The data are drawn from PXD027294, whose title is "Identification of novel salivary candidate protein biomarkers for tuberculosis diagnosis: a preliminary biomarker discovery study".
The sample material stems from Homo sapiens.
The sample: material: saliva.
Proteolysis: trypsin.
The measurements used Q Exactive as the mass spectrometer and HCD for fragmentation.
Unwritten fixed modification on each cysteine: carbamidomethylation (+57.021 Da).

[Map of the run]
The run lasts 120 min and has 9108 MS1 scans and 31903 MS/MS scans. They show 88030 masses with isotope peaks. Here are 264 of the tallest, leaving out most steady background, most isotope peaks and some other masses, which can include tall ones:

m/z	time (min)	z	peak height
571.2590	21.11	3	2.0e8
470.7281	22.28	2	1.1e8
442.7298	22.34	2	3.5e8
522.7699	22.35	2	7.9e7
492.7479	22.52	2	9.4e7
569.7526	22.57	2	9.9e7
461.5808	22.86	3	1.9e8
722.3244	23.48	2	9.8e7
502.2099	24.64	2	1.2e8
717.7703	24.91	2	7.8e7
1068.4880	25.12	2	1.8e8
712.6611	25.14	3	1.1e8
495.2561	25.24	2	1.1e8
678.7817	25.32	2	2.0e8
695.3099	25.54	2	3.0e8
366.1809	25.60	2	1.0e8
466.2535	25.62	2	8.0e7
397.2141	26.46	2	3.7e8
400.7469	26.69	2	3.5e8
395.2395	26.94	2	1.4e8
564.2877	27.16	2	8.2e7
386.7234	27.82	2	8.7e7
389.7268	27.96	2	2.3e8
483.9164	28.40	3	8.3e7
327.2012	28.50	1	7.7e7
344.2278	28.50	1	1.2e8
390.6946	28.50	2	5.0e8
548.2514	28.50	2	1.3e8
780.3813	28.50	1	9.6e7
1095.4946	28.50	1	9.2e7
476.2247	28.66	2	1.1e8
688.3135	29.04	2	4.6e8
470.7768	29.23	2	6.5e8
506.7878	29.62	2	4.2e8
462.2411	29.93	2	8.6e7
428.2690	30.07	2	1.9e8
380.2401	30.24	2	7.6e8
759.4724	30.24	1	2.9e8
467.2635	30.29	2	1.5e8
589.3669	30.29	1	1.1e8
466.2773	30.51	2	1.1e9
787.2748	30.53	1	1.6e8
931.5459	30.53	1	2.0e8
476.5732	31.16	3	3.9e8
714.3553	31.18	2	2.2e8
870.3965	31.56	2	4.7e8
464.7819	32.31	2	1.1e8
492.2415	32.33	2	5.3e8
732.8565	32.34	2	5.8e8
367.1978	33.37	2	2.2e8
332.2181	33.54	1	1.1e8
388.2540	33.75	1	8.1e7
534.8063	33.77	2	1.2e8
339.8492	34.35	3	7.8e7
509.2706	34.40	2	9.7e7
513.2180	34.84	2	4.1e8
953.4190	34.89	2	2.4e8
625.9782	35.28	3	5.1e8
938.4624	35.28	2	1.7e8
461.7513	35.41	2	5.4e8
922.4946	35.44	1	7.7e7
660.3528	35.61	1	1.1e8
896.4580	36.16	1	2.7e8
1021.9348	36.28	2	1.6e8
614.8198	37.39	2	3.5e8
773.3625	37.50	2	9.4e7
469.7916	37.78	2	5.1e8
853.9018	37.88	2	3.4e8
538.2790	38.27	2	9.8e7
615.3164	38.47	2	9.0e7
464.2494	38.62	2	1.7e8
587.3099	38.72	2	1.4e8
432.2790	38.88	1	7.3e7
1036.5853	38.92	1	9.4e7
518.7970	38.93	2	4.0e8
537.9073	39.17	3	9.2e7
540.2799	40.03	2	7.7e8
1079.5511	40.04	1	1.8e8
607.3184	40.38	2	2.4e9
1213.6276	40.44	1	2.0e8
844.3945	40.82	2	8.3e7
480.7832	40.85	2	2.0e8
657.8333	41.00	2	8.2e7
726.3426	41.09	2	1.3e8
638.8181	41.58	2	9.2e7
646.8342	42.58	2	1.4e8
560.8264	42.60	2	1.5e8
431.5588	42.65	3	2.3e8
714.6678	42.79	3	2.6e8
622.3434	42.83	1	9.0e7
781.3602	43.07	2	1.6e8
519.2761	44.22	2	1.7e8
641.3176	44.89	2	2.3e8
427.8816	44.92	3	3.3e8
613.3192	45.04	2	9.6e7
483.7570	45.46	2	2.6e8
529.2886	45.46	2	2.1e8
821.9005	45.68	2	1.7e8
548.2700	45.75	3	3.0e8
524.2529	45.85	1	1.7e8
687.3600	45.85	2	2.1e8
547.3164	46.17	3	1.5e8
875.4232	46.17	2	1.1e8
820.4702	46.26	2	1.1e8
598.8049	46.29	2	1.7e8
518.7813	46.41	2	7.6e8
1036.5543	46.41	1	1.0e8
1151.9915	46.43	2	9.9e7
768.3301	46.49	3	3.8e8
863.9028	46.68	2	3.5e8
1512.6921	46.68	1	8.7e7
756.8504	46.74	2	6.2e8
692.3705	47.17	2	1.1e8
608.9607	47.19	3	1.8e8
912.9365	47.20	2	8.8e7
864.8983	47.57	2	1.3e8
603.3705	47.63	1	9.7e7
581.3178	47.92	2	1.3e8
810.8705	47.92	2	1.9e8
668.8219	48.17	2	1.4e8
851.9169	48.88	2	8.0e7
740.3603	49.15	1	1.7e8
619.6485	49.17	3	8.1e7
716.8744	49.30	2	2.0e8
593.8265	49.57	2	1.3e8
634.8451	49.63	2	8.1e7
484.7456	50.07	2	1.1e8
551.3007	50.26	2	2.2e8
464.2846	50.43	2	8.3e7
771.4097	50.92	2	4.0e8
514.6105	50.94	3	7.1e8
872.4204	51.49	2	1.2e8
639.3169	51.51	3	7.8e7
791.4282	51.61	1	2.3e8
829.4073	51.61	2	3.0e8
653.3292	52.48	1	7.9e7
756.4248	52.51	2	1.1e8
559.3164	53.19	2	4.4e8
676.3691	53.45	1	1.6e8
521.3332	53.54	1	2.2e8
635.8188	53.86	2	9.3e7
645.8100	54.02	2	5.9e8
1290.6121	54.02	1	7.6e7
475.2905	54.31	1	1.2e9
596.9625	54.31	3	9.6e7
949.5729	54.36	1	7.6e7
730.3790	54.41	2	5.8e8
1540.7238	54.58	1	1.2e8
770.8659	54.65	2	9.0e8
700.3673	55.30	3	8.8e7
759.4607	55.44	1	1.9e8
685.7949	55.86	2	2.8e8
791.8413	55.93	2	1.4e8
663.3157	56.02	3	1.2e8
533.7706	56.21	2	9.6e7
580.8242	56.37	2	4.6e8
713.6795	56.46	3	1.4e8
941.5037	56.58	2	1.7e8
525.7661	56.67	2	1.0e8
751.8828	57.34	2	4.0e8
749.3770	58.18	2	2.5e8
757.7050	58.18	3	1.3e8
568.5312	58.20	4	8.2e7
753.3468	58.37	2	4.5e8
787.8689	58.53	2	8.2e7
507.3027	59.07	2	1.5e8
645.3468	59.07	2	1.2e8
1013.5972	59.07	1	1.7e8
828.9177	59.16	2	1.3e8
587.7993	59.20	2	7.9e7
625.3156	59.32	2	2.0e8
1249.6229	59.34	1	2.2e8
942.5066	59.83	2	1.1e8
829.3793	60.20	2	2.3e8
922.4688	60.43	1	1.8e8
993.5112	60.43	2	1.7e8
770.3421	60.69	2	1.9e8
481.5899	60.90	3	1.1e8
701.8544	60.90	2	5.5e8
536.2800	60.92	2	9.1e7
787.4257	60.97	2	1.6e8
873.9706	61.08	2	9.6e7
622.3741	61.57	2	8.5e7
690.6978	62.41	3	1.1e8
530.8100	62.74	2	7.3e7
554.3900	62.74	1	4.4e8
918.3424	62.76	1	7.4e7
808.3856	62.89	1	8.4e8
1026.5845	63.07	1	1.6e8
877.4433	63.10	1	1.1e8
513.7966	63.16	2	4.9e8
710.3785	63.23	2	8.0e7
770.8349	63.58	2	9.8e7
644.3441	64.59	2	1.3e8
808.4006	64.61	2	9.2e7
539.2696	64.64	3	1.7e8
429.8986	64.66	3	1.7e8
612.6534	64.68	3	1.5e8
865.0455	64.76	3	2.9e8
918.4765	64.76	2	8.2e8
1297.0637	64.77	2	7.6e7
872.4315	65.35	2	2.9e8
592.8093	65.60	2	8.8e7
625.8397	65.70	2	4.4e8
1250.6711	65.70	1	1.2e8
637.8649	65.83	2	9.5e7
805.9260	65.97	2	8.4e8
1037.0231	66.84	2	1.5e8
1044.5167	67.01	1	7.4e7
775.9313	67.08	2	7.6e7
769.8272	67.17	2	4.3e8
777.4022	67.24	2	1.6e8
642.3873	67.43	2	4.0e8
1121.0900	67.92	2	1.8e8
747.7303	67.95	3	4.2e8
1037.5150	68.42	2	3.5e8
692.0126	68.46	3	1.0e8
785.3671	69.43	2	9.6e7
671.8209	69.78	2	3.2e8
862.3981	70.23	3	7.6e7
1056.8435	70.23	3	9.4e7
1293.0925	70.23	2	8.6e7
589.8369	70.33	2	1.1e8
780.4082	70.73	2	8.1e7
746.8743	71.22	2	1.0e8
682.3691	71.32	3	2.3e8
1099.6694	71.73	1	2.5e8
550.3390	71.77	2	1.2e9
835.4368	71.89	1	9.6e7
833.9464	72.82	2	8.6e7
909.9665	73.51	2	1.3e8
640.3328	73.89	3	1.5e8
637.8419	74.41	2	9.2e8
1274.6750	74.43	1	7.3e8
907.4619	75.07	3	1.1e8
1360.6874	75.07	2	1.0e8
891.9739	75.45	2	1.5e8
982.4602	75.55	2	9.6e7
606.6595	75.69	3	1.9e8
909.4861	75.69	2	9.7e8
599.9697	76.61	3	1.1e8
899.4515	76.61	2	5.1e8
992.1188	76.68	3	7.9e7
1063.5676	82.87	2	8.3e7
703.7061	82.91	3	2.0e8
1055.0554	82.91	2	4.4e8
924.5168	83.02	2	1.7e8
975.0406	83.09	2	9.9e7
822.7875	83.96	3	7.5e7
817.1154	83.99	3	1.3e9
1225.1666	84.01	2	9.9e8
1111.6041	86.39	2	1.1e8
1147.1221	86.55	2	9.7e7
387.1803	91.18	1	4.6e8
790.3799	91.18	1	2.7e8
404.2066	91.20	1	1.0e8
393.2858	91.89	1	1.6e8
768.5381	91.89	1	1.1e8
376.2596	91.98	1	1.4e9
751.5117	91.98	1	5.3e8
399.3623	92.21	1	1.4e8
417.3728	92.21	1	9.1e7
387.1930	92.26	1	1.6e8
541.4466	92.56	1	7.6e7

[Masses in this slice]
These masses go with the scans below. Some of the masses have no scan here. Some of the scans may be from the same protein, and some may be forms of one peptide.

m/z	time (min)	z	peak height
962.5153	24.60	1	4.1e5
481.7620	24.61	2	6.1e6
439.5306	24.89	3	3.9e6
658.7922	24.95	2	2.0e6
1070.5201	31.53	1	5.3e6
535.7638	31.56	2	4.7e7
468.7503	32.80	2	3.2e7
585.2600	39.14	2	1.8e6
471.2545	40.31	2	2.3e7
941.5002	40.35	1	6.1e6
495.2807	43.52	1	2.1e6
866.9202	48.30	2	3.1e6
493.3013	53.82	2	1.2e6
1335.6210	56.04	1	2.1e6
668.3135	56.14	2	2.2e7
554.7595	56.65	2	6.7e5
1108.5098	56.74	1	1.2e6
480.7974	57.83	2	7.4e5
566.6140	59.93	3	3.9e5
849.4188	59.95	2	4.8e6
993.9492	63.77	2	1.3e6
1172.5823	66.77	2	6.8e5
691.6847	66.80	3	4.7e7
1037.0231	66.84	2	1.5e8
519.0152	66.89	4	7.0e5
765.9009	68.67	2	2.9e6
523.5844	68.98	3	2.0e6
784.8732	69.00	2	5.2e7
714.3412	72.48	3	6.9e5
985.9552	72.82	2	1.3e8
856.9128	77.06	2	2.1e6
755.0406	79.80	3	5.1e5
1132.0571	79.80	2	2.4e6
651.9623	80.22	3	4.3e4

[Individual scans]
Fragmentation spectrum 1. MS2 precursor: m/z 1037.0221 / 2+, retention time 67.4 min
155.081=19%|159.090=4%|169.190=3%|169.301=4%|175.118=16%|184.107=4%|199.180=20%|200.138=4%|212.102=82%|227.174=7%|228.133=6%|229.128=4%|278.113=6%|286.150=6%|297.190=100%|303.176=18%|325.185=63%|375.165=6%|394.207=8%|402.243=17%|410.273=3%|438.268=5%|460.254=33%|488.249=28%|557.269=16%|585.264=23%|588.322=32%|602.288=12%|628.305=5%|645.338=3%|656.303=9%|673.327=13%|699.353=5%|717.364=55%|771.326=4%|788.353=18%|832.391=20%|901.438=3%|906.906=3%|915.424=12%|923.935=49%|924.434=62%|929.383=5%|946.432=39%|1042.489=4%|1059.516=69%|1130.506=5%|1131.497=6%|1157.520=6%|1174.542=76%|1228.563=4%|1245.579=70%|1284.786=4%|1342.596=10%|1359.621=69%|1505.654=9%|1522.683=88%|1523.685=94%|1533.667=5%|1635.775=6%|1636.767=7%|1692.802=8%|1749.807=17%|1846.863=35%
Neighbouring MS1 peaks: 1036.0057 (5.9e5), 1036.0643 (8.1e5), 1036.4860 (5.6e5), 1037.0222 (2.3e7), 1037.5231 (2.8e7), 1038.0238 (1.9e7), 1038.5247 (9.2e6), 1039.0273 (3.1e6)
What each peak is: [(155.081, "internal PG"), (159.090, "imm. W"), (175.118, "y1"), (199.180, "a2"), (200.138, "internal LN-CO"), (212.102, "internal PGG"), (227.174, "b2"), (228.133, "internal LN"), (278.113, "internal YN"), (286.150, "y2-NH3"), (303.176, "y2"), (325.185, "internal IPGG"), (402.243, "y3"), (410.273, "a5"), (438.268, "b5"), (488.249, "internal PGGIY"), (588.322, "y4"), (602.288, "internal PGGIYN"), (699.353, "y5-H2O"), (717.364, "y5"), (832.391, "y6"), (915.424, "y16-NH3²⁺"), (923.935, "y16²⁺"), (924.434, "y16²⁺+i"), (946.432, "y7"), (1042.489, "y8-NH3"), (1059.516, "y8"), (1157.520, "y9-NH3"), (1174.542, "y9"), (1228.563, "y10-NH3"), (1245.579, "y10"), (1342.596, "y11-NH3"), (1359.621, "y11"), (1505.654, "y12-NH3"), (1522.683, "y12"), (1523.685, "y12+i"), (1635.775, "y13"), (1636.767, "y13+i"), (1692.802, "y14"), (1749.807, "y15"), (1846.863, "y16")]
Plausible peptides:
#1 IIPGGIYNADLNDEWVQR, 99%
Protein: Cystatin-SN (CST1, P01037)

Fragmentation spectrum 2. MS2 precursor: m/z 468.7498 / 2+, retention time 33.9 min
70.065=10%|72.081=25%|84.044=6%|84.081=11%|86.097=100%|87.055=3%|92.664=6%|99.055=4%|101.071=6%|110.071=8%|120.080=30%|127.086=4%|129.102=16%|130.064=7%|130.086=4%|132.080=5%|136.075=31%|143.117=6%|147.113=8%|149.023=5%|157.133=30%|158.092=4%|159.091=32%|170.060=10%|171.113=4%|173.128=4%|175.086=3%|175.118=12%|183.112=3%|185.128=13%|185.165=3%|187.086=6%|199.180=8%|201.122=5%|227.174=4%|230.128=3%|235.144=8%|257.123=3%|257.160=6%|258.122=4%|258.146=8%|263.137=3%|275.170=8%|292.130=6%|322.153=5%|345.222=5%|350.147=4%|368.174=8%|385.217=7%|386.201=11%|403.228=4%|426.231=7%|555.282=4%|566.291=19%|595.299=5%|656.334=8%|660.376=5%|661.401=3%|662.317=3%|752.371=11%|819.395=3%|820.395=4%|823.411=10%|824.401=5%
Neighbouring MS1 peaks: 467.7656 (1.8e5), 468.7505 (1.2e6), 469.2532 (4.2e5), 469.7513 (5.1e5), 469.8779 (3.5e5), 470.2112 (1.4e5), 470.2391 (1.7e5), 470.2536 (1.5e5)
What each peak is: [(84.044, "imm. Q-NH3"), (84.081, "imm. K-NH3"), (86.097, "imm. L/I"), (101.071, "imm. Q"), (120.080, "imm. F"), (129.102, "y1-H2O"), (130.086, "y1-NH3"), (147.113, "y1"), (159.091, "imm. W"), (173.128, "a2"), (183.112, "b2-H2O"), (201.122, "b2"), (257.160, "y2-H2O"), (258.146, "y2-NH3"), (275.170, "y2"), (385.217, "y3-H2O"), (386.201, "y3-NH3"), (403.228, "y3"), (823.411, "y6")]
Plausible peptides:
#1 LSWFQQK, 45%
#2 WAYLQQK, 30%
#3 something else, 25%
Different peptides fit this precursor.

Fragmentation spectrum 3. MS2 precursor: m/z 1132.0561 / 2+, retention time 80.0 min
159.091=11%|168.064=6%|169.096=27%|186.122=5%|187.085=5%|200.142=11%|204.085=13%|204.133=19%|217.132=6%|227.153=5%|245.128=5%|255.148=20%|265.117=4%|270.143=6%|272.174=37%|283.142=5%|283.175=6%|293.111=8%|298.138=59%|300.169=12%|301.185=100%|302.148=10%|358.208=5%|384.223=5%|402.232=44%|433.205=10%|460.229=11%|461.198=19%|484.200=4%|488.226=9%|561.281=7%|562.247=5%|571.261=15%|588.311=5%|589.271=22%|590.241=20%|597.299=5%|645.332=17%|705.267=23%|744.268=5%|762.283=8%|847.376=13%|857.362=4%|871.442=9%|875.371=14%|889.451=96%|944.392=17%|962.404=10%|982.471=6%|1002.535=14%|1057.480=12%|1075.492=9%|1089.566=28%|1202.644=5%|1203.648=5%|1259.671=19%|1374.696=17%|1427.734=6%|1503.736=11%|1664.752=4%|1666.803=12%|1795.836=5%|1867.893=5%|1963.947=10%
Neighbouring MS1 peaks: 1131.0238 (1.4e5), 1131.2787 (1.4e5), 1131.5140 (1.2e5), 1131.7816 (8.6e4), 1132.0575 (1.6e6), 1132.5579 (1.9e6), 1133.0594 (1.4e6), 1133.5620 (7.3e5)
What each peak is: [(159.091, "imm. W"), (169.096, "internal PA"), (186.122, "y2-H2O"), (204.133, "y2"), (217.132, "internal PF-CO"), (245.128, "internal PF"), (265.117, "internal EY-CO"), (272.174, "a2"), (283.175, "y3-H2O"), (293.111, "internal EY"), (298.138, "internal PAE"), (300.169, "b2"), (301.185, "y3"), (302.148, "internal PFG"), (358.208, "internal LPF"), (384.223, "y4-H2O"), (402.232, "y4"), (461.198, "internal PAEY"), (488.226, "internal PFGW"), (588.311, "y5"), (589.271, "internal PFGWT"), (590.241, "internal PAEYE"), (597.299, "b5"), (645.332, "y6"), (705.267, "internal PAEYED"), (871.442, "y8-H2O"), (889.451, "y8"), (982.471, "y18²⁺"), (1002.535, "y9"), (1089.566, "y10"), (1202.644, "y11"), (1203.648, "y11+i"), (1259.671, "y12"), (1374.696, "y13"), (1503.736, "y14"), (1666.803, "y15"), (1795.836, "y16"), (1963.947, "y18")]
Plausible peptides:
#1 WLPAEYEDGLSLPFGWTPGK, 99%
Protein: Lactoperoxidase (LPO, P22079)

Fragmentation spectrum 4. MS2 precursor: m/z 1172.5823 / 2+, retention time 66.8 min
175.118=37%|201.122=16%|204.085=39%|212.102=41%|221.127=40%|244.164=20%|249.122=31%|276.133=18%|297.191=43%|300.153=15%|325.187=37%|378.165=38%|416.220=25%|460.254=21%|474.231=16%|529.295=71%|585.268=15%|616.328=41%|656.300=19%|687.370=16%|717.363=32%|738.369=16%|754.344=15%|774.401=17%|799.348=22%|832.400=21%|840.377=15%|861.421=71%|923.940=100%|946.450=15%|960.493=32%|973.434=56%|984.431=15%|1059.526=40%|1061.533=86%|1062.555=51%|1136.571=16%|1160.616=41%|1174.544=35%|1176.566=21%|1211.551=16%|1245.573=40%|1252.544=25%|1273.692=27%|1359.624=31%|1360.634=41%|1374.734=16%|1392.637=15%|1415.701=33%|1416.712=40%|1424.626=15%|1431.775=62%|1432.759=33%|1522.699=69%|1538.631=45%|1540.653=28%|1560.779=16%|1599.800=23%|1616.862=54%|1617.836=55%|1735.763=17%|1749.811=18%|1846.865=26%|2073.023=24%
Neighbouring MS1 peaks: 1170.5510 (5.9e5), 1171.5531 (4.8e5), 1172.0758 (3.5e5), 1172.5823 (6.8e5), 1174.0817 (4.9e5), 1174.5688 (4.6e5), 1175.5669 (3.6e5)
Against scan 1, this peptide measures about 271.12 Da heavier. The peaks in common include that scan's y8, y9, y10, y11, y12, y15, y16 and y16²⁺.
What each peak is: [(175.118, "y1"), (212.102, "internal PGG"), (300.153, "internal ADL"), (325.187, "internal IPGG"), (717.363, "y5"), (832.400, "y6"), (923.940, "y16²⁺"), (946.450, "y7"), (1059.526, "y8"), (1174.544, "y9"), (1245.573, "y10"), (1359.624, "y11"), (1360.634, "y11+i"), (1522.699, "y12"), (1749.811, "y15"), (1846.865, "y16"), (2073.023, "y18")]
Plausible peptides:
#1 DRIIPGGIYNADLNDEWVQR, 99%
Protein: Cystatin-SN (CST1, P01037)

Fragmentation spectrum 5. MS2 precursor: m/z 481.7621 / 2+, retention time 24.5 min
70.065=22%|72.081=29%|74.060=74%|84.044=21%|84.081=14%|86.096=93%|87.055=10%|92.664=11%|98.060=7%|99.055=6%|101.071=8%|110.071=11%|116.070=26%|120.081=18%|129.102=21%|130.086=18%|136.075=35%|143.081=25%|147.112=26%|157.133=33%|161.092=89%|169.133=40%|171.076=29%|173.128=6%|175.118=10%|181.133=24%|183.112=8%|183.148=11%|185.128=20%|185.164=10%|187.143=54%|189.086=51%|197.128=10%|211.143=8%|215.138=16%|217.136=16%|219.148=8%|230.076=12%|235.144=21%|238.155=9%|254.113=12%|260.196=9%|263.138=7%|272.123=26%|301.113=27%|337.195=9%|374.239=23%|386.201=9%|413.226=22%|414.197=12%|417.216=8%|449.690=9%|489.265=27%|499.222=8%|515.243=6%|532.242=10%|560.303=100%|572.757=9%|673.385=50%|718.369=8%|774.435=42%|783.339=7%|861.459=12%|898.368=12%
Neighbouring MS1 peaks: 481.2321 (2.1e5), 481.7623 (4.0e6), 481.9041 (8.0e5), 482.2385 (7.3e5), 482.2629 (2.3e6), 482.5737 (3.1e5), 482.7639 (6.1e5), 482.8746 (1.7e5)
What each peak is: [(74.060, "a1"), (84.081, "imm. K-NH3"), (86.096, "imm. L/I"), (87.055, "imm. N"), (129.102, "y1-H2O"), (130.086, "y1-NH3"), (147.112, "y1"), (157.133, "internal LA-CO"), (161.092, "a2"), (171.076, "b2-H2O"), (185.128, "internal LA"), (187.143, "internal TL-CO"), (189.086, "b2"), (197.128, "internal TL-H2O"), (215.138, "internal TL"), (230.076, "internal DN"), (260.196, "y2"), (272.123, "b3-H2O"), (301.113, "internal ADN"), (337.195, "y6²⁺"), (374.239, "y3"), (414.197, "internal LADN"), (489.265, "y4"), (560.303, "y5"), (673.385, "y6"), (774.435, "y7"), (861.459, "y8")]
Plausible peptides:
#1 TSTLADNIK, 99%
Protein: Protein LEG1 homolog (LEG1, Q6P5S2)

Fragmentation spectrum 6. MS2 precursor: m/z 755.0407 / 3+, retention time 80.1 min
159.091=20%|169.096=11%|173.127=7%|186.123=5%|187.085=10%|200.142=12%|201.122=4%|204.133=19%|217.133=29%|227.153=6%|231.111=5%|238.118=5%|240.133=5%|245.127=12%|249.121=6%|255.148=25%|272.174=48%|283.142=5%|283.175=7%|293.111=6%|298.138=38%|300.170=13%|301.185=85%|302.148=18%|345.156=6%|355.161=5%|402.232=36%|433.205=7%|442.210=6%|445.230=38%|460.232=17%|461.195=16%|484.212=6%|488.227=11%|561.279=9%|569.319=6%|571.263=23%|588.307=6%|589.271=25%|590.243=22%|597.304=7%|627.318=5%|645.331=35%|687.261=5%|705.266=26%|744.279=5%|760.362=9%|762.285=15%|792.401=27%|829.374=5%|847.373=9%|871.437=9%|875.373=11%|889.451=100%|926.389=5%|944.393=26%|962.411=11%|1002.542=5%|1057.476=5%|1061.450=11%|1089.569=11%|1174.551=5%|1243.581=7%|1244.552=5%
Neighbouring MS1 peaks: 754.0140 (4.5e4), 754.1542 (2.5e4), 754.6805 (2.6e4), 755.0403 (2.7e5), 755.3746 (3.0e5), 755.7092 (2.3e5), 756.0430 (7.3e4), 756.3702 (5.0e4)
Same neutral mass as scan 3, in a different charge state and at about the same time. The peaks in common include scan 3's y2, y3, y4, y5, y6, y8, y9 and y10.
What each peak is: [(159.091, "imm. W"), (169.096, "internal PA"), (173.127, "internal LS-CO"), (186.123, "y2-H2O"), (201.122, "internal LS"), (204.133, "y2"), (217.133, "internal PF-CO"), (245.127, "internal PF"), (272.174, "a2"), (283.175, "y3-H2O"), (293.111, "internal EY"), (298.138, "internal PAE"), (300.170, "b2"), (301.185, "y3"), (302.148, "internal PFG"), (345.156, "internal GWT"), (402.232, "y4"), (445.230, "y8²⁺"), (488.227, "internal PFGW"), (588.307, "y5"), (589.271, "internal PFGWT"), (590.243, "internal PAEYE"), (597.304, "b5"), (627.318, "y6-H2O"), (645.331, "y6"), (705.266, "internal PAEYED"), (760.362, "b6"), (792.401, "y7"), (871.437, "y8-H2O"), (889.451, "y8"), (1002.542, "y9"), (1061.450, "b9"), (1089.569, "y10")]
Plausible peptides:
#1 WLPAEYEDGLSLPFGWTPGK, 99%
Protein: Lactoperoxidase (LPO, P22079)

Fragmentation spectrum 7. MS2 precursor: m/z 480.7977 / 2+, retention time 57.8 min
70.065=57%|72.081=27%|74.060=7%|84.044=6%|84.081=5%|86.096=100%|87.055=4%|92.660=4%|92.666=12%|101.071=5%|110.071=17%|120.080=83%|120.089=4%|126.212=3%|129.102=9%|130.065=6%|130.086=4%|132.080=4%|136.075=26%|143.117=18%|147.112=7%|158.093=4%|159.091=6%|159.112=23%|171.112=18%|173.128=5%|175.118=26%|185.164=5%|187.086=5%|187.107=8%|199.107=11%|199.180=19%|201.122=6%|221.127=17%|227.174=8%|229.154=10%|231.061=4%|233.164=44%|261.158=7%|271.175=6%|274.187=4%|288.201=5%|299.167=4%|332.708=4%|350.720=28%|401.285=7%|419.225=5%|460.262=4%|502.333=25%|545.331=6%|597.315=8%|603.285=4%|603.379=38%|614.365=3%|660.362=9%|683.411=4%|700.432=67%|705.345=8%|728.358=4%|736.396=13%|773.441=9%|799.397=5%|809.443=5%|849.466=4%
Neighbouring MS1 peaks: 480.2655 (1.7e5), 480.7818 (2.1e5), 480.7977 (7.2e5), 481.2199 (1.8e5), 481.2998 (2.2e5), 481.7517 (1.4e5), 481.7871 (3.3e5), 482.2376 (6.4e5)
What each peak is: [(70.065, "imm. P"), (74.060, "imm. T"), (86.096, "imm. L/I"), (120.080, "imm. F"), (158.093, "y1-NH3"), (171.112, "internal PT-CO"), (175.118, "y1"), (199.107, "internal PT"), (199.180, "internal LI-CO"), (227.174, "internal LI"), (233.164, "a2"), (261.158, "b2"), (271.175, "y2-NH3"), (288.201, "y2"), (350.720, "y6²⁺"), (401.285, "y3"), (502.333, "y4"), (603.379, "y5"), (683.411, "y6-NH3"), (700.432, "y6")]
Plausible peptides:
#1 LFPTTLIR, 99%
Protein: Protein LEG1 homolog (LEG1, Q6P5S2)

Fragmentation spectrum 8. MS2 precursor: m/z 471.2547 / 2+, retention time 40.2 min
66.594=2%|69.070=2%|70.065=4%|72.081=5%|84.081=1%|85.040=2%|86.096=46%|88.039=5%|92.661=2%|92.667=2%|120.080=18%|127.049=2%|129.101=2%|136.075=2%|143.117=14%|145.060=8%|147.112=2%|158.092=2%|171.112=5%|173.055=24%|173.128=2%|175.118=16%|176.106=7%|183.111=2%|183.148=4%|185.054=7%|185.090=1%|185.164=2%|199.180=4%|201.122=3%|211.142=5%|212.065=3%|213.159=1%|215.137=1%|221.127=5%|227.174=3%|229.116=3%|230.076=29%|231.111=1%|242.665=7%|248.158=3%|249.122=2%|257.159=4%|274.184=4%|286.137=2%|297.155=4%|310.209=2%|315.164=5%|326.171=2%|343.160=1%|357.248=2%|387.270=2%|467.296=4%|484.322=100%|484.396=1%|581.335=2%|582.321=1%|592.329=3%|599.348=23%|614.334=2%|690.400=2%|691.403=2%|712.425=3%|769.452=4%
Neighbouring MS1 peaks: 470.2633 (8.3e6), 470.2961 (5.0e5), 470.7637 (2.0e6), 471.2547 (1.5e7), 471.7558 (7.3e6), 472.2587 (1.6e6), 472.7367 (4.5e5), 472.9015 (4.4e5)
What each peak is: [(70.065, "imm. P"), (72.081, "imm. V"), (86.096, "imm. L/I"), (88.039, "a1"), (143.117, "internal GI-CO"), (145.060, "a2"), (158.092, "y1-NH3"), (171.112, "internal GI"), (173.055, "b2"), (175.118, "y1"), (183.148, "internal PL-CO"), (185.164, "internal LV-CO"), (201.122, "internal ID-CO"), (211.142, "internal PL"), (212.065, "b3-H2O"), (213.159, "internal LV"), (229.116, "internal ID"), (230.076, "b3"), (242.665, "y4²⁺"), (257.159, "y2-NH3"), (274.184, "y2"), (286.137, "internal GID"), (310.209, "internal PLV"), (315.164, "a4"), (326.171, "internal IDP"), (343.160, "b4"), (387.270, "y3"), (467.296, "y4-NH3"), (484.322, "y4"), (581.335, "y5-H2O"), (582.321, "y5-NH3"), (599.348, "y5"), (712.425, "y6"), (769.452, "y7")]
Plausible peptides:
#1 DGGIDPLVR, 99%
Protein: Lactoperoxidase (LPO, P22079)

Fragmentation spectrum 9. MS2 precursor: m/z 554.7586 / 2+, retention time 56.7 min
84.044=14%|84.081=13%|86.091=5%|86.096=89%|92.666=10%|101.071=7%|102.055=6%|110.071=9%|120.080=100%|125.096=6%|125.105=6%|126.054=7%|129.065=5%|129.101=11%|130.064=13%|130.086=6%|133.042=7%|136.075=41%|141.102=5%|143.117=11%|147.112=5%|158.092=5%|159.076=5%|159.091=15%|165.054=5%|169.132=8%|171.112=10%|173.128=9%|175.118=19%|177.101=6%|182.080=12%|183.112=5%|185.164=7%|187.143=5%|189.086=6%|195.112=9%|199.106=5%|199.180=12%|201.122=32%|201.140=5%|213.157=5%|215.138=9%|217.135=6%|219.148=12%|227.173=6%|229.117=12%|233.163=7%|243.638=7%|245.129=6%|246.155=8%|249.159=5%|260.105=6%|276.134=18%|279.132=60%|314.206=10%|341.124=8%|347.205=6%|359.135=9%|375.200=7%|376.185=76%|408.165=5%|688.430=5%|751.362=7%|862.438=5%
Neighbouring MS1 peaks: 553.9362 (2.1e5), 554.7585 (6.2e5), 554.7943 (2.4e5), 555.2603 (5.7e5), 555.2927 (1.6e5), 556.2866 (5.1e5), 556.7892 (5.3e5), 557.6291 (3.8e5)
What each peak is: [(101.071, "a2"), (120.080, "imm. F"), (129.065, "b2"), (133.042, "imm. C(cam)"), (136.075, "imm. Y"), (182.080, "y1"), (276.134, "b3"), (279.132, "y2"), (341.124, "internal CPT-H2O"), (347.205, "a4"), (359.135, "internal CPT"), (375.200, "b4"), (376.185, "y3")]
Plausible peptides:
#1 AGFVCPTPPY, 99%
Protein: Lactoperoxidase (LPO, P22079)

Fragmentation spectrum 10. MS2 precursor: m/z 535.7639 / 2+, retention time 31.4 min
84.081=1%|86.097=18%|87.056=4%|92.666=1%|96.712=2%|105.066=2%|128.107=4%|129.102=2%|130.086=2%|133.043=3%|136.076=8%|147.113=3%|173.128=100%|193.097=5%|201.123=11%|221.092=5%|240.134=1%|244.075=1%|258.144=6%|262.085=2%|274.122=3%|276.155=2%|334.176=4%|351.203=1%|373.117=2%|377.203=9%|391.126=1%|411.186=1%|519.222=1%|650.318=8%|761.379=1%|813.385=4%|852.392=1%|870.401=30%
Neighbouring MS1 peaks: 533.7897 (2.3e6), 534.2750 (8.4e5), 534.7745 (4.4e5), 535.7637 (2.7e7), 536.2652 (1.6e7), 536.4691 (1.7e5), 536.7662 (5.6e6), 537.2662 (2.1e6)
What each peak is: [(84.081, "imm. K-NH3"), (86.097, "imm. L/I"), (129.102, "y1-H2O"), (130.086, "y1-NH3"), (133.043, "imm. C(cam)"), (136.076, "imm. Y"), (147.113, "y1"), (173.128, "a2"), (193.097, "internal GY-CO"), (201.123, "b2"), (221.092, "internal GY"), (240.134, "b3-H2O"), (244.075, "internal CT-H2O"), (258.144, "b3"), (262.085, "internal CT"), (274.122, "internal LC"), (276.155, "y2"), (334.176, "internal IGY"), (373.117, "internal CTE-H2O"), (377.203, "y3"), (391.126, "internal CTE"), (519.222, "y4-H2O"), (650.318, "y5"), (813.385, "y6"), (852.392, "y7-H2O"), (870.401, "y7")]
Plausible peptides:
#1 SIGYLCTEK, 99%
Protein: Protein LEG1 homolog (LEG1, Q6P5S2)

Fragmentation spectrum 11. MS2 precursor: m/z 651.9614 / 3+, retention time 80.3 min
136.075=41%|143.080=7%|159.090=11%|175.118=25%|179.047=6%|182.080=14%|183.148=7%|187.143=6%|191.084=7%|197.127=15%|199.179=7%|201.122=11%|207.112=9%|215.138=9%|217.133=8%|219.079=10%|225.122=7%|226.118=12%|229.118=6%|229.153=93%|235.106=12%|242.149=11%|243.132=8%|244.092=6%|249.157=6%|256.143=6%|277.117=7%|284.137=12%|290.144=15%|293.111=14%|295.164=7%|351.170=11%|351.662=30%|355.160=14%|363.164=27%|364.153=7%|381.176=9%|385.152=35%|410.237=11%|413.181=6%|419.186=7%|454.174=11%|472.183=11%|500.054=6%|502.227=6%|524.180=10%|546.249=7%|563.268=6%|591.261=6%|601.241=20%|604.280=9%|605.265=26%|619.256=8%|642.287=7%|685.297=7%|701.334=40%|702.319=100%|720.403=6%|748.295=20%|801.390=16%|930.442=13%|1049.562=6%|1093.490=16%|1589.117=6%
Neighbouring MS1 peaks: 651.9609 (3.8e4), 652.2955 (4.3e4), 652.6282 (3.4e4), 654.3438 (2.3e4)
What each peak is: [(136.075, "imm. Y"), (159.090, "imm. W"), (175.118, "y1"), (197.127, "a2"), (201.122, "internal EV-CO"), (207.112, "b2-H2O"), (215.138, "internal EI-CO"), (225.122, "b2"), (229.118, "internal EV"), (235.106, "internal SF"), (243.132, "internal EI"), (256.143, "internal PW-CO"), (277.117, "internal FE"), (284.137, "internal PW"), (290.144, "y2"), (293.111, "internal YE"), (351.662, "y5²⁺"), (385.152, "b3"), (413.181, "internal PWE"), (419.186, "y3"), (454.174, "b4-H2O"), (472.183, "b4"), (524.180, "internal CSFE"), (591.261, "a5"), (601.241, "b5-H2O"), (605.265, "y4"), (619.256, "b5"), (685.297, "y5-NH3"), (702.319, "y5"), (748.295, "b6"), (801.390, "y6"), (1093.490, "y8")]
Plausible peptides:
#1 [Gln->pyro-Glu]-QLCSFEIYEVPWEDR, 99%
Protein: Cystatin-S (CST4, P01036)

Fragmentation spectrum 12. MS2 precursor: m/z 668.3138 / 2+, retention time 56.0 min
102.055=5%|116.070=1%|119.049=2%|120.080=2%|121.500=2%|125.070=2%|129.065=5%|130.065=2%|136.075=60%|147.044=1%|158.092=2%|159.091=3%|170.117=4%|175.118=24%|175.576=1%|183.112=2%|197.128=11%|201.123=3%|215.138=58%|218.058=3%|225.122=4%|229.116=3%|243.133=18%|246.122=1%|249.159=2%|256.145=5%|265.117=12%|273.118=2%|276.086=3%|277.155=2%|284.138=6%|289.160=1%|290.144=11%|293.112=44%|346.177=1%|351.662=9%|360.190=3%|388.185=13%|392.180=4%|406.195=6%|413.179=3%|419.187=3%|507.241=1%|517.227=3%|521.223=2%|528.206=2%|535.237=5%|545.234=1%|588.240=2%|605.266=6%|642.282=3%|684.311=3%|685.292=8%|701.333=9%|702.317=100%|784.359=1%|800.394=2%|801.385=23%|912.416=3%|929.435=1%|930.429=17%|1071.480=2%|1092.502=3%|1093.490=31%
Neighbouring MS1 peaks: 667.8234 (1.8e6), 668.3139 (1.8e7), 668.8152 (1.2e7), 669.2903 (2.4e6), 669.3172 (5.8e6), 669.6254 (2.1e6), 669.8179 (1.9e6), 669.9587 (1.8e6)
Against scan 11, the neutral mass is about 618.25 Da lighter. Recurring here: that scan's y1, y2, y3, y4, y5, y5²⁺, y6 and y8.
What each peak is: [(102.055, "a1"), (136.075, "imm. Y"), (158.092, "y1-NH3"), (159.091, "imm. W"), (175.118, "y1"), (197.128, "internal VP"), (201.123, "internal EV-CO"), (215.138, "a2"), (225.122, "b2-H2O"), (229.116, "internal EV"), (243.133, "b2"), (249.159, "internal IY-CO"), (256.145, "internal PW-CO"), (265.117, "internal YE-CO"), (273.118, "y2-NH3"), (277.155, "internal IY"), (284.138, "internal PW"), (290.144, "y2"), (293.112, "internal YE"), (351.662, "y5²⁺"), (388.185, "b3-H2O"), (392.180, "internal YEV"), (406.195, "b3"), (413.179, "internal PWE"), (419.187, "y3"), (507.241, "a4"), (517.227, "b4-H2O"), (528.206, "internal PWED"), (535.237, "b4"), (588.240, "y4-NH3"), (605.266, "y4"), (684.311, "y5-H2O"), (685.292, "y5-NH3"), (702.317, "y5"), (784.359, "y6-NH3"), (801.385, "y6"), (912.416, "y7-H2O"), (930.429, "y7"), (1093.490, "y8")]
Plausible peptides:
#1 EIYEVPWEDR, 99%
Protein: Cystatin-S (CST4, P01036)

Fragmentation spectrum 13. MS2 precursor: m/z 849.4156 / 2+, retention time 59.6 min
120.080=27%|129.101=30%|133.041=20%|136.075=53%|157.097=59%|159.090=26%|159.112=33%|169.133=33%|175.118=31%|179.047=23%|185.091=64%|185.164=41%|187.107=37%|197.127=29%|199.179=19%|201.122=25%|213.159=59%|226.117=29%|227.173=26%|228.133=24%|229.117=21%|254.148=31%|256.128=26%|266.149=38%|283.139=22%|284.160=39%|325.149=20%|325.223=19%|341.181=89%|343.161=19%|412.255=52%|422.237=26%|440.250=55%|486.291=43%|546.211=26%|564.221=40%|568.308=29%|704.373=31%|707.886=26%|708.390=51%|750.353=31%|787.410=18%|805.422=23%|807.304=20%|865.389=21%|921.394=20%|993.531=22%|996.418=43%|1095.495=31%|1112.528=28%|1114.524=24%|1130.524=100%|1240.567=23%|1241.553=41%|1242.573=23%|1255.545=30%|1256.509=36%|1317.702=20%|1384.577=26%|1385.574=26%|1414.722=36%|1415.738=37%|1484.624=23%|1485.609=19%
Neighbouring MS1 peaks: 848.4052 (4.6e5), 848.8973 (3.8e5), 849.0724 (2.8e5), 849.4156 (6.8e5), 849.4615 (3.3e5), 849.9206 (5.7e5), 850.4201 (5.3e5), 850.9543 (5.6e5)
What each peak is: [(120.080, "imm. F"), (133.041, "imm. C(cam)"), (157.097, "a2"), (179.047, "y1"), (185.091, "b2"), (254.148, "internal PVG"), (266.149, "b3-H2O"), (284.160, "b3"), (341.181, "b4"), (412.255, "a5"), (422.237, "b5-H2O"), (440.250, "b5"), (546.211, "y4-H2O"), (564.221, "y4"), (568.308, "b6"), (704.373, "internal PILNEH"), (807.304, "y6"), (1112.528, "y9-H2O"), (1130.524, "y9"), (1240.567, "y10-H2O"), (1241.553, "y10-NH3")]
Plausible peptides:
#1 SPVGVQPILNEHTFC, 99%
Protein: Haptoglobin (HP, P00738) (or a close relative)

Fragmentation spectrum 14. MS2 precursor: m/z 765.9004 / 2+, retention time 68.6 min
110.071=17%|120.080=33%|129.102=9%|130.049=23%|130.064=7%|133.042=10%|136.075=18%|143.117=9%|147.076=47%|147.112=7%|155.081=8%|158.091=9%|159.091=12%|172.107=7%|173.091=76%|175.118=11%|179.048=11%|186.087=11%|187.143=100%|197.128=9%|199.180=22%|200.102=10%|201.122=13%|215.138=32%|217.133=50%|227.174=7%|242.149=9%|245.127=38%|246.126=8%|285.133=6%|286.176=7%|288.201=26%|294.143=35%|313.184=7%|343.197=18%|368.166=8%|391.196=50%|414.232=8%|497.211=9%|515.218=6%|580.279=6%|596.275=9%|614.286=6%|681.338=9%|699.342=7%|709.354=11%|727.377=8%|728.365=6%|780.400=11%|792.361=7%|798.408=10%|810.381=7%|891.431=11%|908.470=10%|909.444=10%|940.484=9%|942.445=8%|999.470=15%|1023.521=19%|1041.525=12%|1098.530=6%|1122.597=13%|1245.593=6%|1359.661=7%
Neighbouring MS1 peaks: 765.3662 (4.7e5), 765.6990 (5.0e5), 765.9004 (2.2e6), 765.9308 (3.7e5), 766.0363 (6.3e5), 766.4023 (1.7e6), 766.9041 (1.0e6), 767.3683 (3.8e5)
What each peak is: [(110.071, "imm. H"), (120.080, "imm. F"), (130.049, "y1-NH3"), (147.076, "y1"), (172.107, "internal QA-CO"), (187.143, "a2"), (197.128, "b2-H2O"), (200.102, "internal QA"), (201.122, "internal TV"), (215.138, "b2"), (217.133, "internal PF-CO"), (242.149, "internal LQ"), (245.127, "internal PF"), (285.133, "internal FH"), (294.143, "y2"), (313.184, "internal LQA"), (343.197, "b3"), (391.196, "y3"), (414.232, "b4"), (728.365, "y6"), (940.484, "b8"), (1023.521, "b9-H2O"), (1041.525, "b9"), (1122.597, "b10-H2O")]
Plausible peptides:
#1 TLQALEFHTVPFQ, 99%
Protein: Galectin-3-binding protein (LGALS3BP, Q08380)

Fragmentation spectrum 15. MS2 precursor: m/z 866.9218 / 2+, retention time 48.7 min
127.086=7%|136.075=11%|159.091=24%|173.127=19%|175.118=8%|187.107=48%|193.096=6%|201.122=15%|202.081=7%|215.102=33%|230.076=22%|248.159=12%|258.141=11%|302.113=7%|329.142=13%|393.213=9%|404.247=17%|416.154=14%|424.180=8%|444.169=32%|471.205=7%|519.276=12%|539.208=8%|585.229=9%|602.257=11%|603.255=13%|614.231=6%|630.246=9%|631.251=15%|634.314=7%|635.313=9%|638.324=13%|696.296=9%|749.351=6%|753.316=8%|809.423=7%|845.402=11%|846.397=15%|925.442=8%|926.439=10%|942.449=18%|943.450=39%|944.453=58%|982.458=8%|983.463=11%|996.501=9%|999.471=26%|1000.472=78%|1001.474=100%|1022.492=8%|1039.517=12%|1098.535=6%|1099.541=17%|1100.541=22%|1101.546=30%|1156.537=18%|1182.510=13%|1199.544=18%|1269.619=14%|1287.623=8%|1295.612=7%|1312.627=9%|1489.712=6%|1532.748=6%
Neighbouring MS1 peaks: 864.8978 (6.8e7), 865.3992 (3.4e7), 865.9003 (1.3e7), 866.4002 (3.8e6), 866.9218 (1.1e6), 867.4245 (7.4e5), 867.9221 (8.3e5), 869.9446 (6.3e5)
What each peak is: [(136.075, "imm. Y"), (173.127, "a2"), (175.118, "y1"), (201.122, "b2"), (258.141, "b3"), (638.324, "y5"), (809.423, "y6"), (1022.492, "y8-NH3"), (1039.517, "y8"), (1182.510, "y9-NH3"), (1199.544, "y9"), (1312.627, "y10")]
Plausible peptides:
#1 SIGYLCTEK[Carbamyl]SNVYR, 40%
#2 something else, 60%
Protein: Protein LEG1 homolog (LEG1, Q6P5S2), if the peptide is right

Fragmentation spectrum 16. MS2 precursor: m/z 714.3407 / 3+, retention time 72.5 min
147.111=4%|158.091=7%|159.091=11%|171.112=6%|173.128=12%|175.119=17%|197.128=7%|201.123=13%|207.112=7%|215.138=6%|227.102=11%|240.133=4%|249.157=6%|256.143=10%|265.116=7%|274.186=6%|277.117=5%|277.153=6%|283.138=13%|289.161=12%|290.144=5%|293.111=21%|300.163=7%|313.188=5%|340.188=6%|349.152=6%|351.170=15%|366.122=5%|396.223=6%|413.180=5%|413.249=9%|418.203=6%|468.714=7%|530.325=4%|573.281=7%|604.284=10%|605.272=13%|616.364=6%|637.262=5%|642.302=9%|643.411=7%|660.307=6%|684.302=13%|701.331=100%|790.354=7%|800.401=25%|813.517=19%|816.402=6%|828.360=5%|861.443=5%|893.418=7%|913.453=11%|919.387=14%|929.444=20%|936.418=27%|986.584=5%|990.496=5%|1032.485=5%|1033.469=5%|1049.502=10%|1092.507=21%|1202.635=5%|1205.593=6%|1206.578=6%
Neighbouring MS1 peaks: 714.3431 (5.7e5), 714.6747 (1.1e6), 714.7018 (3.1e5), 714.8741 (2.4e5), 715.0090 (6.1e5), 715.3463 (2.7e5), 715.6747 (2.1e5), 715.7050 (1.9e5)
What each peak is: [(158.091, "y1-NH3"), (159.091, "imm. W"), (175.119, "y1"), (197.128, "internal VP"), (249.157, "internal IY-CO"), (265.116, "internal YE-CO"), (277.117, "internal FE"), (277.153, "internal IY"), (283.138, "b2-NH3"), (289.161, "y2"), (293.111, "internal YE"), (300.163, "b2"), (351.170, "y5²⁺"), (396.223, "b3-NH3"), (413.180, "internal PWE"), (413.249, "b3"), (418.203, "y3"), (468.714, "b7²⁺"), (573.281, "b4"), (604.284, "y4"), (642.302, "b5-H2O"), (660.307, "b5"), (684.302, "y5-NH3"), (701.331, "y5"), (790.354, "b6-NH3"), (800.401, "y6"), (919.387, "b7-NH3"), (929.444, "y7"), (936.418, "b7"), (1032.485, "b8-NH3"), (1049.502, "b8"), (1092.507, "y8"), (1205.593, "y9")]
Plausible peptides:
#1 [Carbamyl]-KQLCSFEIYEVPWENR, 90%
Protein: Cystatin-SN (CST1, P01037)

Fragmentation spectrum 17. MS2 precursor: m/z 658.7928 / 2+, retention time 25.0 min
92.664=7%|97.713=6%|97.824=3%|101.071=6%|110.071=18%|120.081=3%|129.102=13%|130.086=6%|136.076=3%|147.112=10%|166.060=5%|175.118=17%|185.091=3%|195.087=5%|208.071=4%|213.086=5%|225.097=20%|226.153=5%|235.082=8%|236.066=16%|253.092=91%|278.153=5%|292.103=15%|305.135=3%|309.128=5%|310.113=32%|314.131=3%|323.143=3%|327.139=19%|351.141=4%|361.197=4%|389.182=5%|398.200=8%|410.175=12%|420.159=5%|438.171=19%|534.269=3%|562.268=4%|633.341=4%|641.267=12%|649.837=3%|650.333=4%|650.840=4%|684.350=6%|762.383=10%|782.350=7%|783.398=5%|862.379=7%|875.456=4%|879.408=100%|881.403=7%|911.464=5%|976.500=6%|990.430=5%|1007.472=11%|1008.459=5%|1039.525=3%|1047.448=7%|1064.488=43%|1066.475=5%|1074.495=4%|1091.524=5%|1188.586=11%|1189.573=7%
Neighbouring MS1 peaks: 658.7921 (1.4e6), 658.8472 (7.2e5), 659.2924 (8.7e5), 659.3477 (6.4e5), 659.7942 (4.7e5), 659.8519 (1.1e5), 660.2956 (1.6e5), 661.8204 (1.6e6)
What each peak is: [(101.071, "imm. Q"), (110.071, "imm. H"), (136.076, "imm. Y"), (175.118, "y1"), (195.087, "internal HG"), (225.097, "a2"), (235.082, "b2-H2O"), (253.092, "b2"), (292.103, "b3-H2O"), (310.113, "b3"), (323.143, "internal HGQ"), (361.197, "y2"), (410.175, "a4"), (420.159, "b4-H2O"), (438.171, "b4"), (562.268, "y4"), (782.350, "y6"), (862.379, "y7-NH3"), (879.408, "y7"), (990.430, "y8-NH3"), (1007.472, "y8"), (1064.488, "y9")]
Plausible peptides:
#1 DHGQPGYNSWR, 99%
Protein: Lactoperoxidase (LPO, P22079)

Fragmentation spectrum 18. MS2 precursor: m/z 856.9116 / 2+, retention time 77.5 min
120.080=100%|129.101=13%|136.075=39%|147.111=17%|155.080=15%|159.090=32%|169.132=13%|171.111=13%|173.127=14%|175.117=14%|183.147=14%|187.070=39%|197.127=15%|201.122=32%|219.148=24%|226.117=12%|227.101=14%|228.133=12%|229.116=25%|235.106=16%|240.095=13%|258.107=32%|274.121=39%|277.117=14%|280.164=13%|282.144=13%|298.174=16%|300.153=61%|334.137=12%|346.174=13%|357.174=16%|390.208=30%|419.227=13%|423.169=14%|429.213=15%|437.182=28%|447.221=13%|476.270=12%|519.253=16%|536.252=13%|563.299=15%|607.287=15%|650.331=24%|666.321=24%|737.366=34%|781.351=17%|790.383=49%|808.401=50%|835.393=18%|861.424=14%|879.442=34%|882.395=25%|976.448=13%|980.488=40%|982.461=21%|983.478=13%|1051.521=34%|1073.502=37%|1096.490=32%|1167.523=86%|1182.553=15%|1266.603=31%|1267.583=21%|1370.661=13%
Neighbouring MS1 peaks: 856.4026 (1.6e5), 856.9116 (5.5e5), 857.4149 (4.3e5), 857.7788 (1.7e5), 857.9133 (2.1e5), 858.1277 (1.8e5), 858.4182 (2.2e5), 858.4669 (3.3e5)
What each peak is: [(120.080, "imm. F"), (129.101, "y1-H2O"), (147.111, "y1"), (159.090, "imm. W"), (187.070, "b2"), (282.144, "b3-H2O"), (300.153, "b3"), (334.137, "internal FEG"), (390.208, "y3"), (419.227, "a4"), (429.213, "b4-H2O"), (447.221, "b4"), (519.253, "y4"), (666.321, "y5"), (781.351, "y6"), (882.395, "y7"), (1096.490, "y9"), (1167.523, "y10"), (1266.603, "y11")]
Plausible peptides:
#1 EGLFVADVTDFEGWK, 99%
Protein: Galectin-3-binding protein (LGALS3BP, Q08380)

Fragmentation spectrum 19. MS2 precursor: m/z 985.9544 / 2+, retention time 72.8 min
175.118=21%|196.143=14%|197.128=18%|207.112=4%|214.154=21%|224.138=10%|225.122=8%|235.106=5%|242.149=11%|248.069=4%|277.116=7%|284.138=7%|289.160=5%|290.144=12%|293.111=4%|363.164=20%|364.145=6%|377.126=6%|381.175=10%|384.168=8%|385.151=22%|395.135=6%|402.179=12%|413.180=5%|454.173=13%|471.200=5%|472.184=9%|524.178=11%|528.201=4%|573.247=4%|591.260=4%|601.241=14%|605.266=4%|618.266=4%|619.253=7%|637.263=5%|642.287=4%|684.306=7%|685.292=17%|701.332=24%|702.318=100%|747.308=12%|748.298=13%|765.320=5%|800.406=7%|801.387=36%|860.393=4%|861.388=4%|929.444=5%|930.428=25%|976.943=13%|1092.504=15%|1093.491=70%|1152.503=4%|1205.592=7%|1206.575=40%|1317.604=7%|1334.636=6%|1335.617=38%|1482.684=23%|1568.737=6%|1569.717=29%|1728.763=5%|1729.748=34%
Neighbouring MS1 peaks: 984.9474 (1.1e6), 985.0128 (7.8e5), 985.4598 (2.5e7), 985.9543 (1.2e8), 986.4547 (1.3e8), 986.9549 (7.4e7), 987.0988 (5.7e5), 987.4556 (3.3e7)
Against scan 11, the neutral mass is about 17.03 Da heavier. The peaks in common include scan 11's y1, y2, y4, y5, y6 and y8. Moved by the same mass: that scan's b2 to 242.149, b3 to 402.179, b6 to 765.320.
What each peak is: [(175.118, "y1"), (197.128, "internal VP"), (207.112, "internal SF-CO"), (214.154, "a2"), (224.138, "b2-H2O"), (225.122, "b2-NH3"), (235.106, "internal SF"), (242.149, "b2"), (248.069, "internal CS"), (277.116, "internal FE"), (284.138, "internal PW"), (290.144, "y2"), (293.111, "internal YE"), (377.126, "internal CSF-H2O"), (384.168, "b3-H2O"), (385.151, "b3-NH3"), (395.135, "internal CSF"), (402.179, "b3"), (413.180, "internal PWE"), (471.200, "b4-H2O"), (472.184, "b4-NH3"), (524.178, "internal CSFE"), (605.266, "y4"), (618.266, "b5-H2O"), (619.253, "b5-NH3"), (684.306, "y5-H2O"), (685.292, "y5-NH3"), (702.318, "y5"), (747.308, "b6-H2O"), (748.298, "b6-NH3"), (765.320, "b6"), (801.387, "y6"), (860.393, "b7-H2O"), (930.428, "y7"), (976.943, "precursor-H2O²⁺"), (1093.491, "y8"), (1152.503, "b9-H2O"), (1206.575, "y9"), (1317.604, "y10-H2O"), (1335.617, "y10"), (1482.684, "y11"), (1569.717, "y12"), (1729.748, "y13")]
Plausible peptides:
#1 QLCSFEIYEVPWEDR, 99%
Protein: Cystatin-S (CST4, P01036)

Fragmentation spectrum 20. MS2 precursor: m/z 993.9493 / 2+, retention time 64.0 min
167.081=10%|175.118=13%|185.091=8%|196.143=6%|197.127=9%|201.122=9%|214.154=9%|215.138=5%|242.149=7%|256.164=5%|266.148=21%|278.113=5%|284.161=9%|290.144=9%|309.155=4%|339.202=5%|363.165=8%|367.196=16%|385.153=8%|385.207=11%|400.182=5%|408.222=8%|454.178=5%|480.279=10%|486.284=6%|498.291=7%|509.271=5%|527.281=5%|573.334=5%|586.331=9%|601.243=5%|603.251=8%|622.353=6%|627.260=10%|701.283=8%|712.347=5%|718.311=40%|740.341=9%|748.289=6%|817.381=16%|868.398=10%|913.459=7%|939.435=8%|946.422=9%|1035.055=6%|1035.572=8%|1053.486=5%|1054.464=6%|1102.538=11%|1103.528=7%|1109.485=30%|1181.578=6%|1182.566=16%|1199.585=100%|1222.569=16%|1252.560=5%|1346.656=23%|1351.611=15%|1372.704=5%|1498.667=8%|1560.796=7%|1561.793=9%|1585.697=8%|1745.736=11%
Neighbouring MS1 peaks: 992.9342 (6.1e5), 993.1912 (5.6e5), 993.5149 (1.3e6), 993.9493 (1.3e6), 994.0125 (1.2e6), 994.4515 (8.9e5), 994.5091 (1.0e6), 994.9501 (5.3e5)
Compared with scan 19, this peptide measures about 15.99 Da heavier. The peaks in common include that scan's b2, y1 and y2. Shifted by that mass: that scan's y5 to 718.311, y6 to 817.381, y7 to 946.422, y8 to 1109.485, y9 to 1222.569.
What each peak is: [(175.118, "y1"), (214.154, "a2"), (242.149, "b2"), (290.144, "y2"), (385.153, "b3-NH3"), (603.251, "y4-H2O"), (701.283, "y5-NH3"), (718.311, "y5"), (748.289, "b6-NH3"), (817.381, "y6"), (946.422, "y7"), (1109.485, "y8"), (1222.569, "y9"), (1252.560, "b10-NH3"), (1351.611, "y10"), (1498.667, "y11"), (1585.697, "y12"), (1745.736, "y13")]
Plausible peptides:
#1 QLCSFEIYEVPW[Oxidation]EDR, 65%
#2 QLCSFEIYEVP[Oxidation]WEDR, 5%
#3 something else, 30%
The peaks do not settle the modification site.
Protein: Cystatin-S (CST4, P01036), if the peptide is right

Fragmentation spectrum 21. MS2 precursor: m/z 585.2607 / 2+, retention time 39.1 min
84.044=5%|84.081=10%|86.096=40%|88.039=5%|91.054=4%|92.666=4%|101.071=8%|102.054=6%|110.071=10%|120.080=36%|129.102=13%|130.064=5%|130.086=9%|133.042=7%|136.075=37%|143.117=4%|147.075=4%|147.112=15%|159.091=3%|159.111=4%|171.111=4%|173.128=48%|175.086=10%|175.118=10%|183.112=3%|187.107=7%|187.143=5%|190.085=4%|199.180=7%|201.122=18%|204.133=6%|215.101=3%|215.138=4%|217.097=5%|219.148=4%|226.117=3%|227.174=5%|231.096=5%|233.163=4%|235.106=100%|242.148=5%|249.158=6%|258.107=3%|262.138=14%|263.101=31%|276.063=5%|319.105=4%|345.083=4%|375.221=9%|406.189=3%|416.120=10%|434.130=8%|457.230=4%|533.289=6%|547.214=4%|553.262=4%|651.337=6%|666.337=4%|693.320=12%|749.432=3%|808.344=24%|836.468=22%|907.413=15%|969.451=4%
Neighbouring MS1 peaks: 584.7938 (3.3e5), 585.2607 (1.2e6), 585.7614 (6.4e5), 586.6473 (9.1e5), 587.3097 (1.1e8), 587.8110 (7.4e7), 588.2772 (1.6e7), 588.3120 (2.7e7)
What each peak is: [(84.081, "imm. K-NH3"), (86.096, "imm. L/I"), (88.039, "a1"), (120.080, "imm. F"), (129.102, "y1-H2O"), (130.086, "y1-NH3"), (133.042, "imm. C(cam)"), (147.112, "y1"), (187.107, "internal VD-CO"), (215.101, "internal VD"), (235.106, "a2"), (262.138, "y2"), (263.101, "b2"), (276.063, "internal DC"), (319.105, "internal CSA"), (375.221, "y3"), (434.130, "internal DCSA"), (533.289, "y5"), (693.320, "y6"), (808.344, "y7"), (907.413, "y8")]
Plausible peptides:
#1 DFVDCSAIDK, 99%
Protein: Lactoperoxidase (LPO, P22079)

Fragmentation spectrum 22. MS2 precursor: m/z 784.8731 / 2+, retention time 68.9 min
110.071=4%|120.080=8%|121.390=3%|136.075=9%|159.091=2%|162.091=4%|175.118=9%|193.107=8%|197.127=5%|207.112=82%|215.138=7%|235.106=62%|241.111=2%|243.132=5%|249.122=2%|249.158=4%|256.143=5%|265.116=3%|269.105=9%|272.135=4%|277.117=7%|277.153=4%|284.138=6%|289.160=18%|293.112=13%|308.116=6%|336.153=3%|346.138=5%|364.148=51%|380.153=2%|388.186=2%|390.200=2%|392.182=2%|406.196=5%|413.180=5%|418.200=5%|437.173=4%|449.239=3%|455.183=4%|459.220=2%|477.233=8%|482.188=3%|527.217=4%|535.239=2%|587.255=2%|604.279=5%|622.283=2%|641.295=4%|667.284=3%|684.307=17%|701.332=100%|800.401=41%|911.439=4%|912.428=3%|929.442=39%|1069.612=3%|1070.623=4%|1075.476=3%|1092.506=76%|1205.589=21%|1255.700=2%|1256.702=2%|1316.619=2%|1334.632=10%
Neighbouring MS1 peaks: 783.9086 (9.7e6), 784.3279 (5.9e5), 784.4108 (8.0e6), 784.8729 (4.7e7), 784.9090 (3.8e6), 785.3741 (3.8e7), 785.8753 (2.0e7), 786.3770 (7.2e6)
Compared with scan 16, this peptide measures about 572.27 Da lighter. Recurring here: that scan's y2, y3, y4, y5, y6, y7, y8 and y9. Shifted by that mass: scan 16's b7 to 364.148 (b3 here), b8 to 477.233 (b4 here).
What each peak is: [(120.080, "imm. F"), (136.075, "imm. Y"), (159.091, "imm. W"), (175.118, "y1"), (197.127, "internal VP"), (207.112, "a2"), (215.138, "internal EI-CO"), (235.106, "b2"), (243.132, "internal EI"), (249.122, "internal FE-CO"), (249.158, "internal IY-CO"), (256.143, "internal PW-CO"), (265.116, "internal YE-CO"), (272.135, "y2-NH3"), (277.117, "internal FE"), (277.153, "internal IY"), (284.138, "internal PW"), (289.160, "y2"), (293.112, "internal YE"), (336.153, "a3"), (346.138, "b3-H2O"), (364.148, "b3"), (388.186, "internal EIY-H2O"), (390.200, "internal FEI"), (392.182, "internal YEV"), (406.196, "internal EIY"), (413.180, "internal PWE"), (418.200, "y3"), (449.239, "a4"), (459.220, "b4-H2O"), (477.233, "b4"), (535.239, "internal EIYE"), (587.255, "y4-NH3"), (604.279, "y4"), (622.283, "b5-H2O"), (684.307, "y5-NH3"), (701.332, "y5"), (800.401, "y6"), (911.439, "y7-H2O"), (929.442, "y7"), (1075.476, "y8-NH3"), (1092.506, "y8"), (1205.589, "y9"), (1316.619, "y10-H2O"), (1334.632, "y10")]
Plausible peptides:
#1 SFEIYEVPWENR, 99%
Protein: Cystatin-SN (CST1, P01037)

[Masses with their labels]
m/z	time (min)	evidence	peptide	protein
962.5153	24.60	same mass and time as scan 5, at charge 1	TSTLADNIK	LEG1
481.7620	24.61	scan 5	TSTLADNIK	LEG1
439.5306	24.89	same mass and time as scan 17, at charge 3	DHGQPGYNSWR	LPO
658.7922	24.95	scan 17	DHGQPGYNSWR	LPO
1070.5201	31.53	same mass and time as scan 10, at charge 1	SIGYLCTEK	LEG1
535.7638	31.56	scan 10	SIGYLCTEK	LEG1
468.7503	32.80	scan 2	LSWFQQK (only a guess)	-
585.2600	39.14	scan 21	DFVDCSAIDK	LPO
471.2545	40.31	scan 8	DGGIDPLVR	LPO
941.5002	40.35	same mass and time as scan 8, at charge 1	DGGIDPLVR	LPO
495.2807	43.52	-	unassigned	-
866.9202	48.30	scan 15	SIGYLCTEK[Carbamyl]SNVYR (only a guess)	LEG1, if the peptide is right
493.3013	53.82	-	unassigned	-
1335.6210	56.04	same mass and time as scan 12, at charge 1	EIYEVPWEDR	CST4
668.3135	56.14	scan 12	EIYEVPWEDR	CST4
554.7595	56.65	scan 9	AGFVCPTPPY	LPO
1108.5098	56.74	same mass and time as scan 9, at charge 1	AGFVCPTPPY	LPO
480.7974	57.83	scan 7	LFPTTLIR	LEG1
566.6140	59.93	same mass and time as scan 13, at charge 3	SPVGVQPILNEHTFC	HP (or a close relative)
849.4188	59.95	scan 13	SPVGVQPILNEHTFC	HP (or a close relative)
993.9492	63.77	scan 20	QLCSFEIYEVPW[Oxidation]EDR (uncertain)	CST4, if the peptide is right
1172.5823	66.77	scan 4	DRIIPGGIYNADLNDEWVQR	CST1
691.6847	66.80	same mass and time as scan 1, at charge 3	IIPGGIYNADLNDEWVQR	CST1
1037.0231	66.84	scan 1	IIPGGIYNADLNDEWVQR	CST1
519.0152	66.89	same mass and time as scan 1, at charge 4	IIPGGIYNADLNDEWVQR	CST1
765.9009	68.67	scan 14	TLQALEFHTVPFQ	LGALS3BP
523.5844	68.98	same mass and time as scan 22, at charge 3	SFEIYEVPWENR	CST1
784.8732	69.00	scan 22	SFEIYEVPWENR	CST1
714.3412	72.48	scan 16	[Carbamyl]-KQLCSFEIYEVPWENR	CST1
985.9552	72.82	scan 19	QLCSFEIYEVPWEDR	CST4
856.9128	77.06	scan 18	EGLFVADVTDFEGWK	LGALS3BP
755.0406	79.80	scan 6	WLPAEYEDGLSLPFGWTPGK	LPO
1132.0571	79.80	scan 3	WLPAEYEDGLSLPFGWTPGK	LPO
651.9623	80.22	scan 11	[Gln->pyro-Glu]-QLCSFEIYEVPWEDR	CST4

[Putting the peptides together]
- Scans 1, 4, 16 and 22: 4 peptides of Cystatin-SN (CST1, P01037). These scans cover residues 27-46 and 115-130 of its 141 residues.
- Scans 3, 6, 8, 9, 17 and 21: 5 peptides of Lactoperoxidase (LPO, P22079). These scans cover residues 163-182, 280-289, 506-514, 560-570 and 692-701 of its 712 residues.
- Scans 5, 7 and 10: 3 peptides of Protein LEG1 homolog (LEG1, Q6P5S2). These scans cover residues 212-220, 251-258 and 303-311 of its 330 residues. Scan 15 may belong here too.
- Scans 11, 12 and 19: 2 peptides of Cystatin-S (CST4, P01036). These scans cover residues 116-130 of its 141 residues. Scan 20 may belong here too.
- Scans 14 and 18: 2 peptides of Galectin-3-binding protein (LGALS3BP, Q08380). These scans cover residues 377-389 and 527-541 of its 585 residues.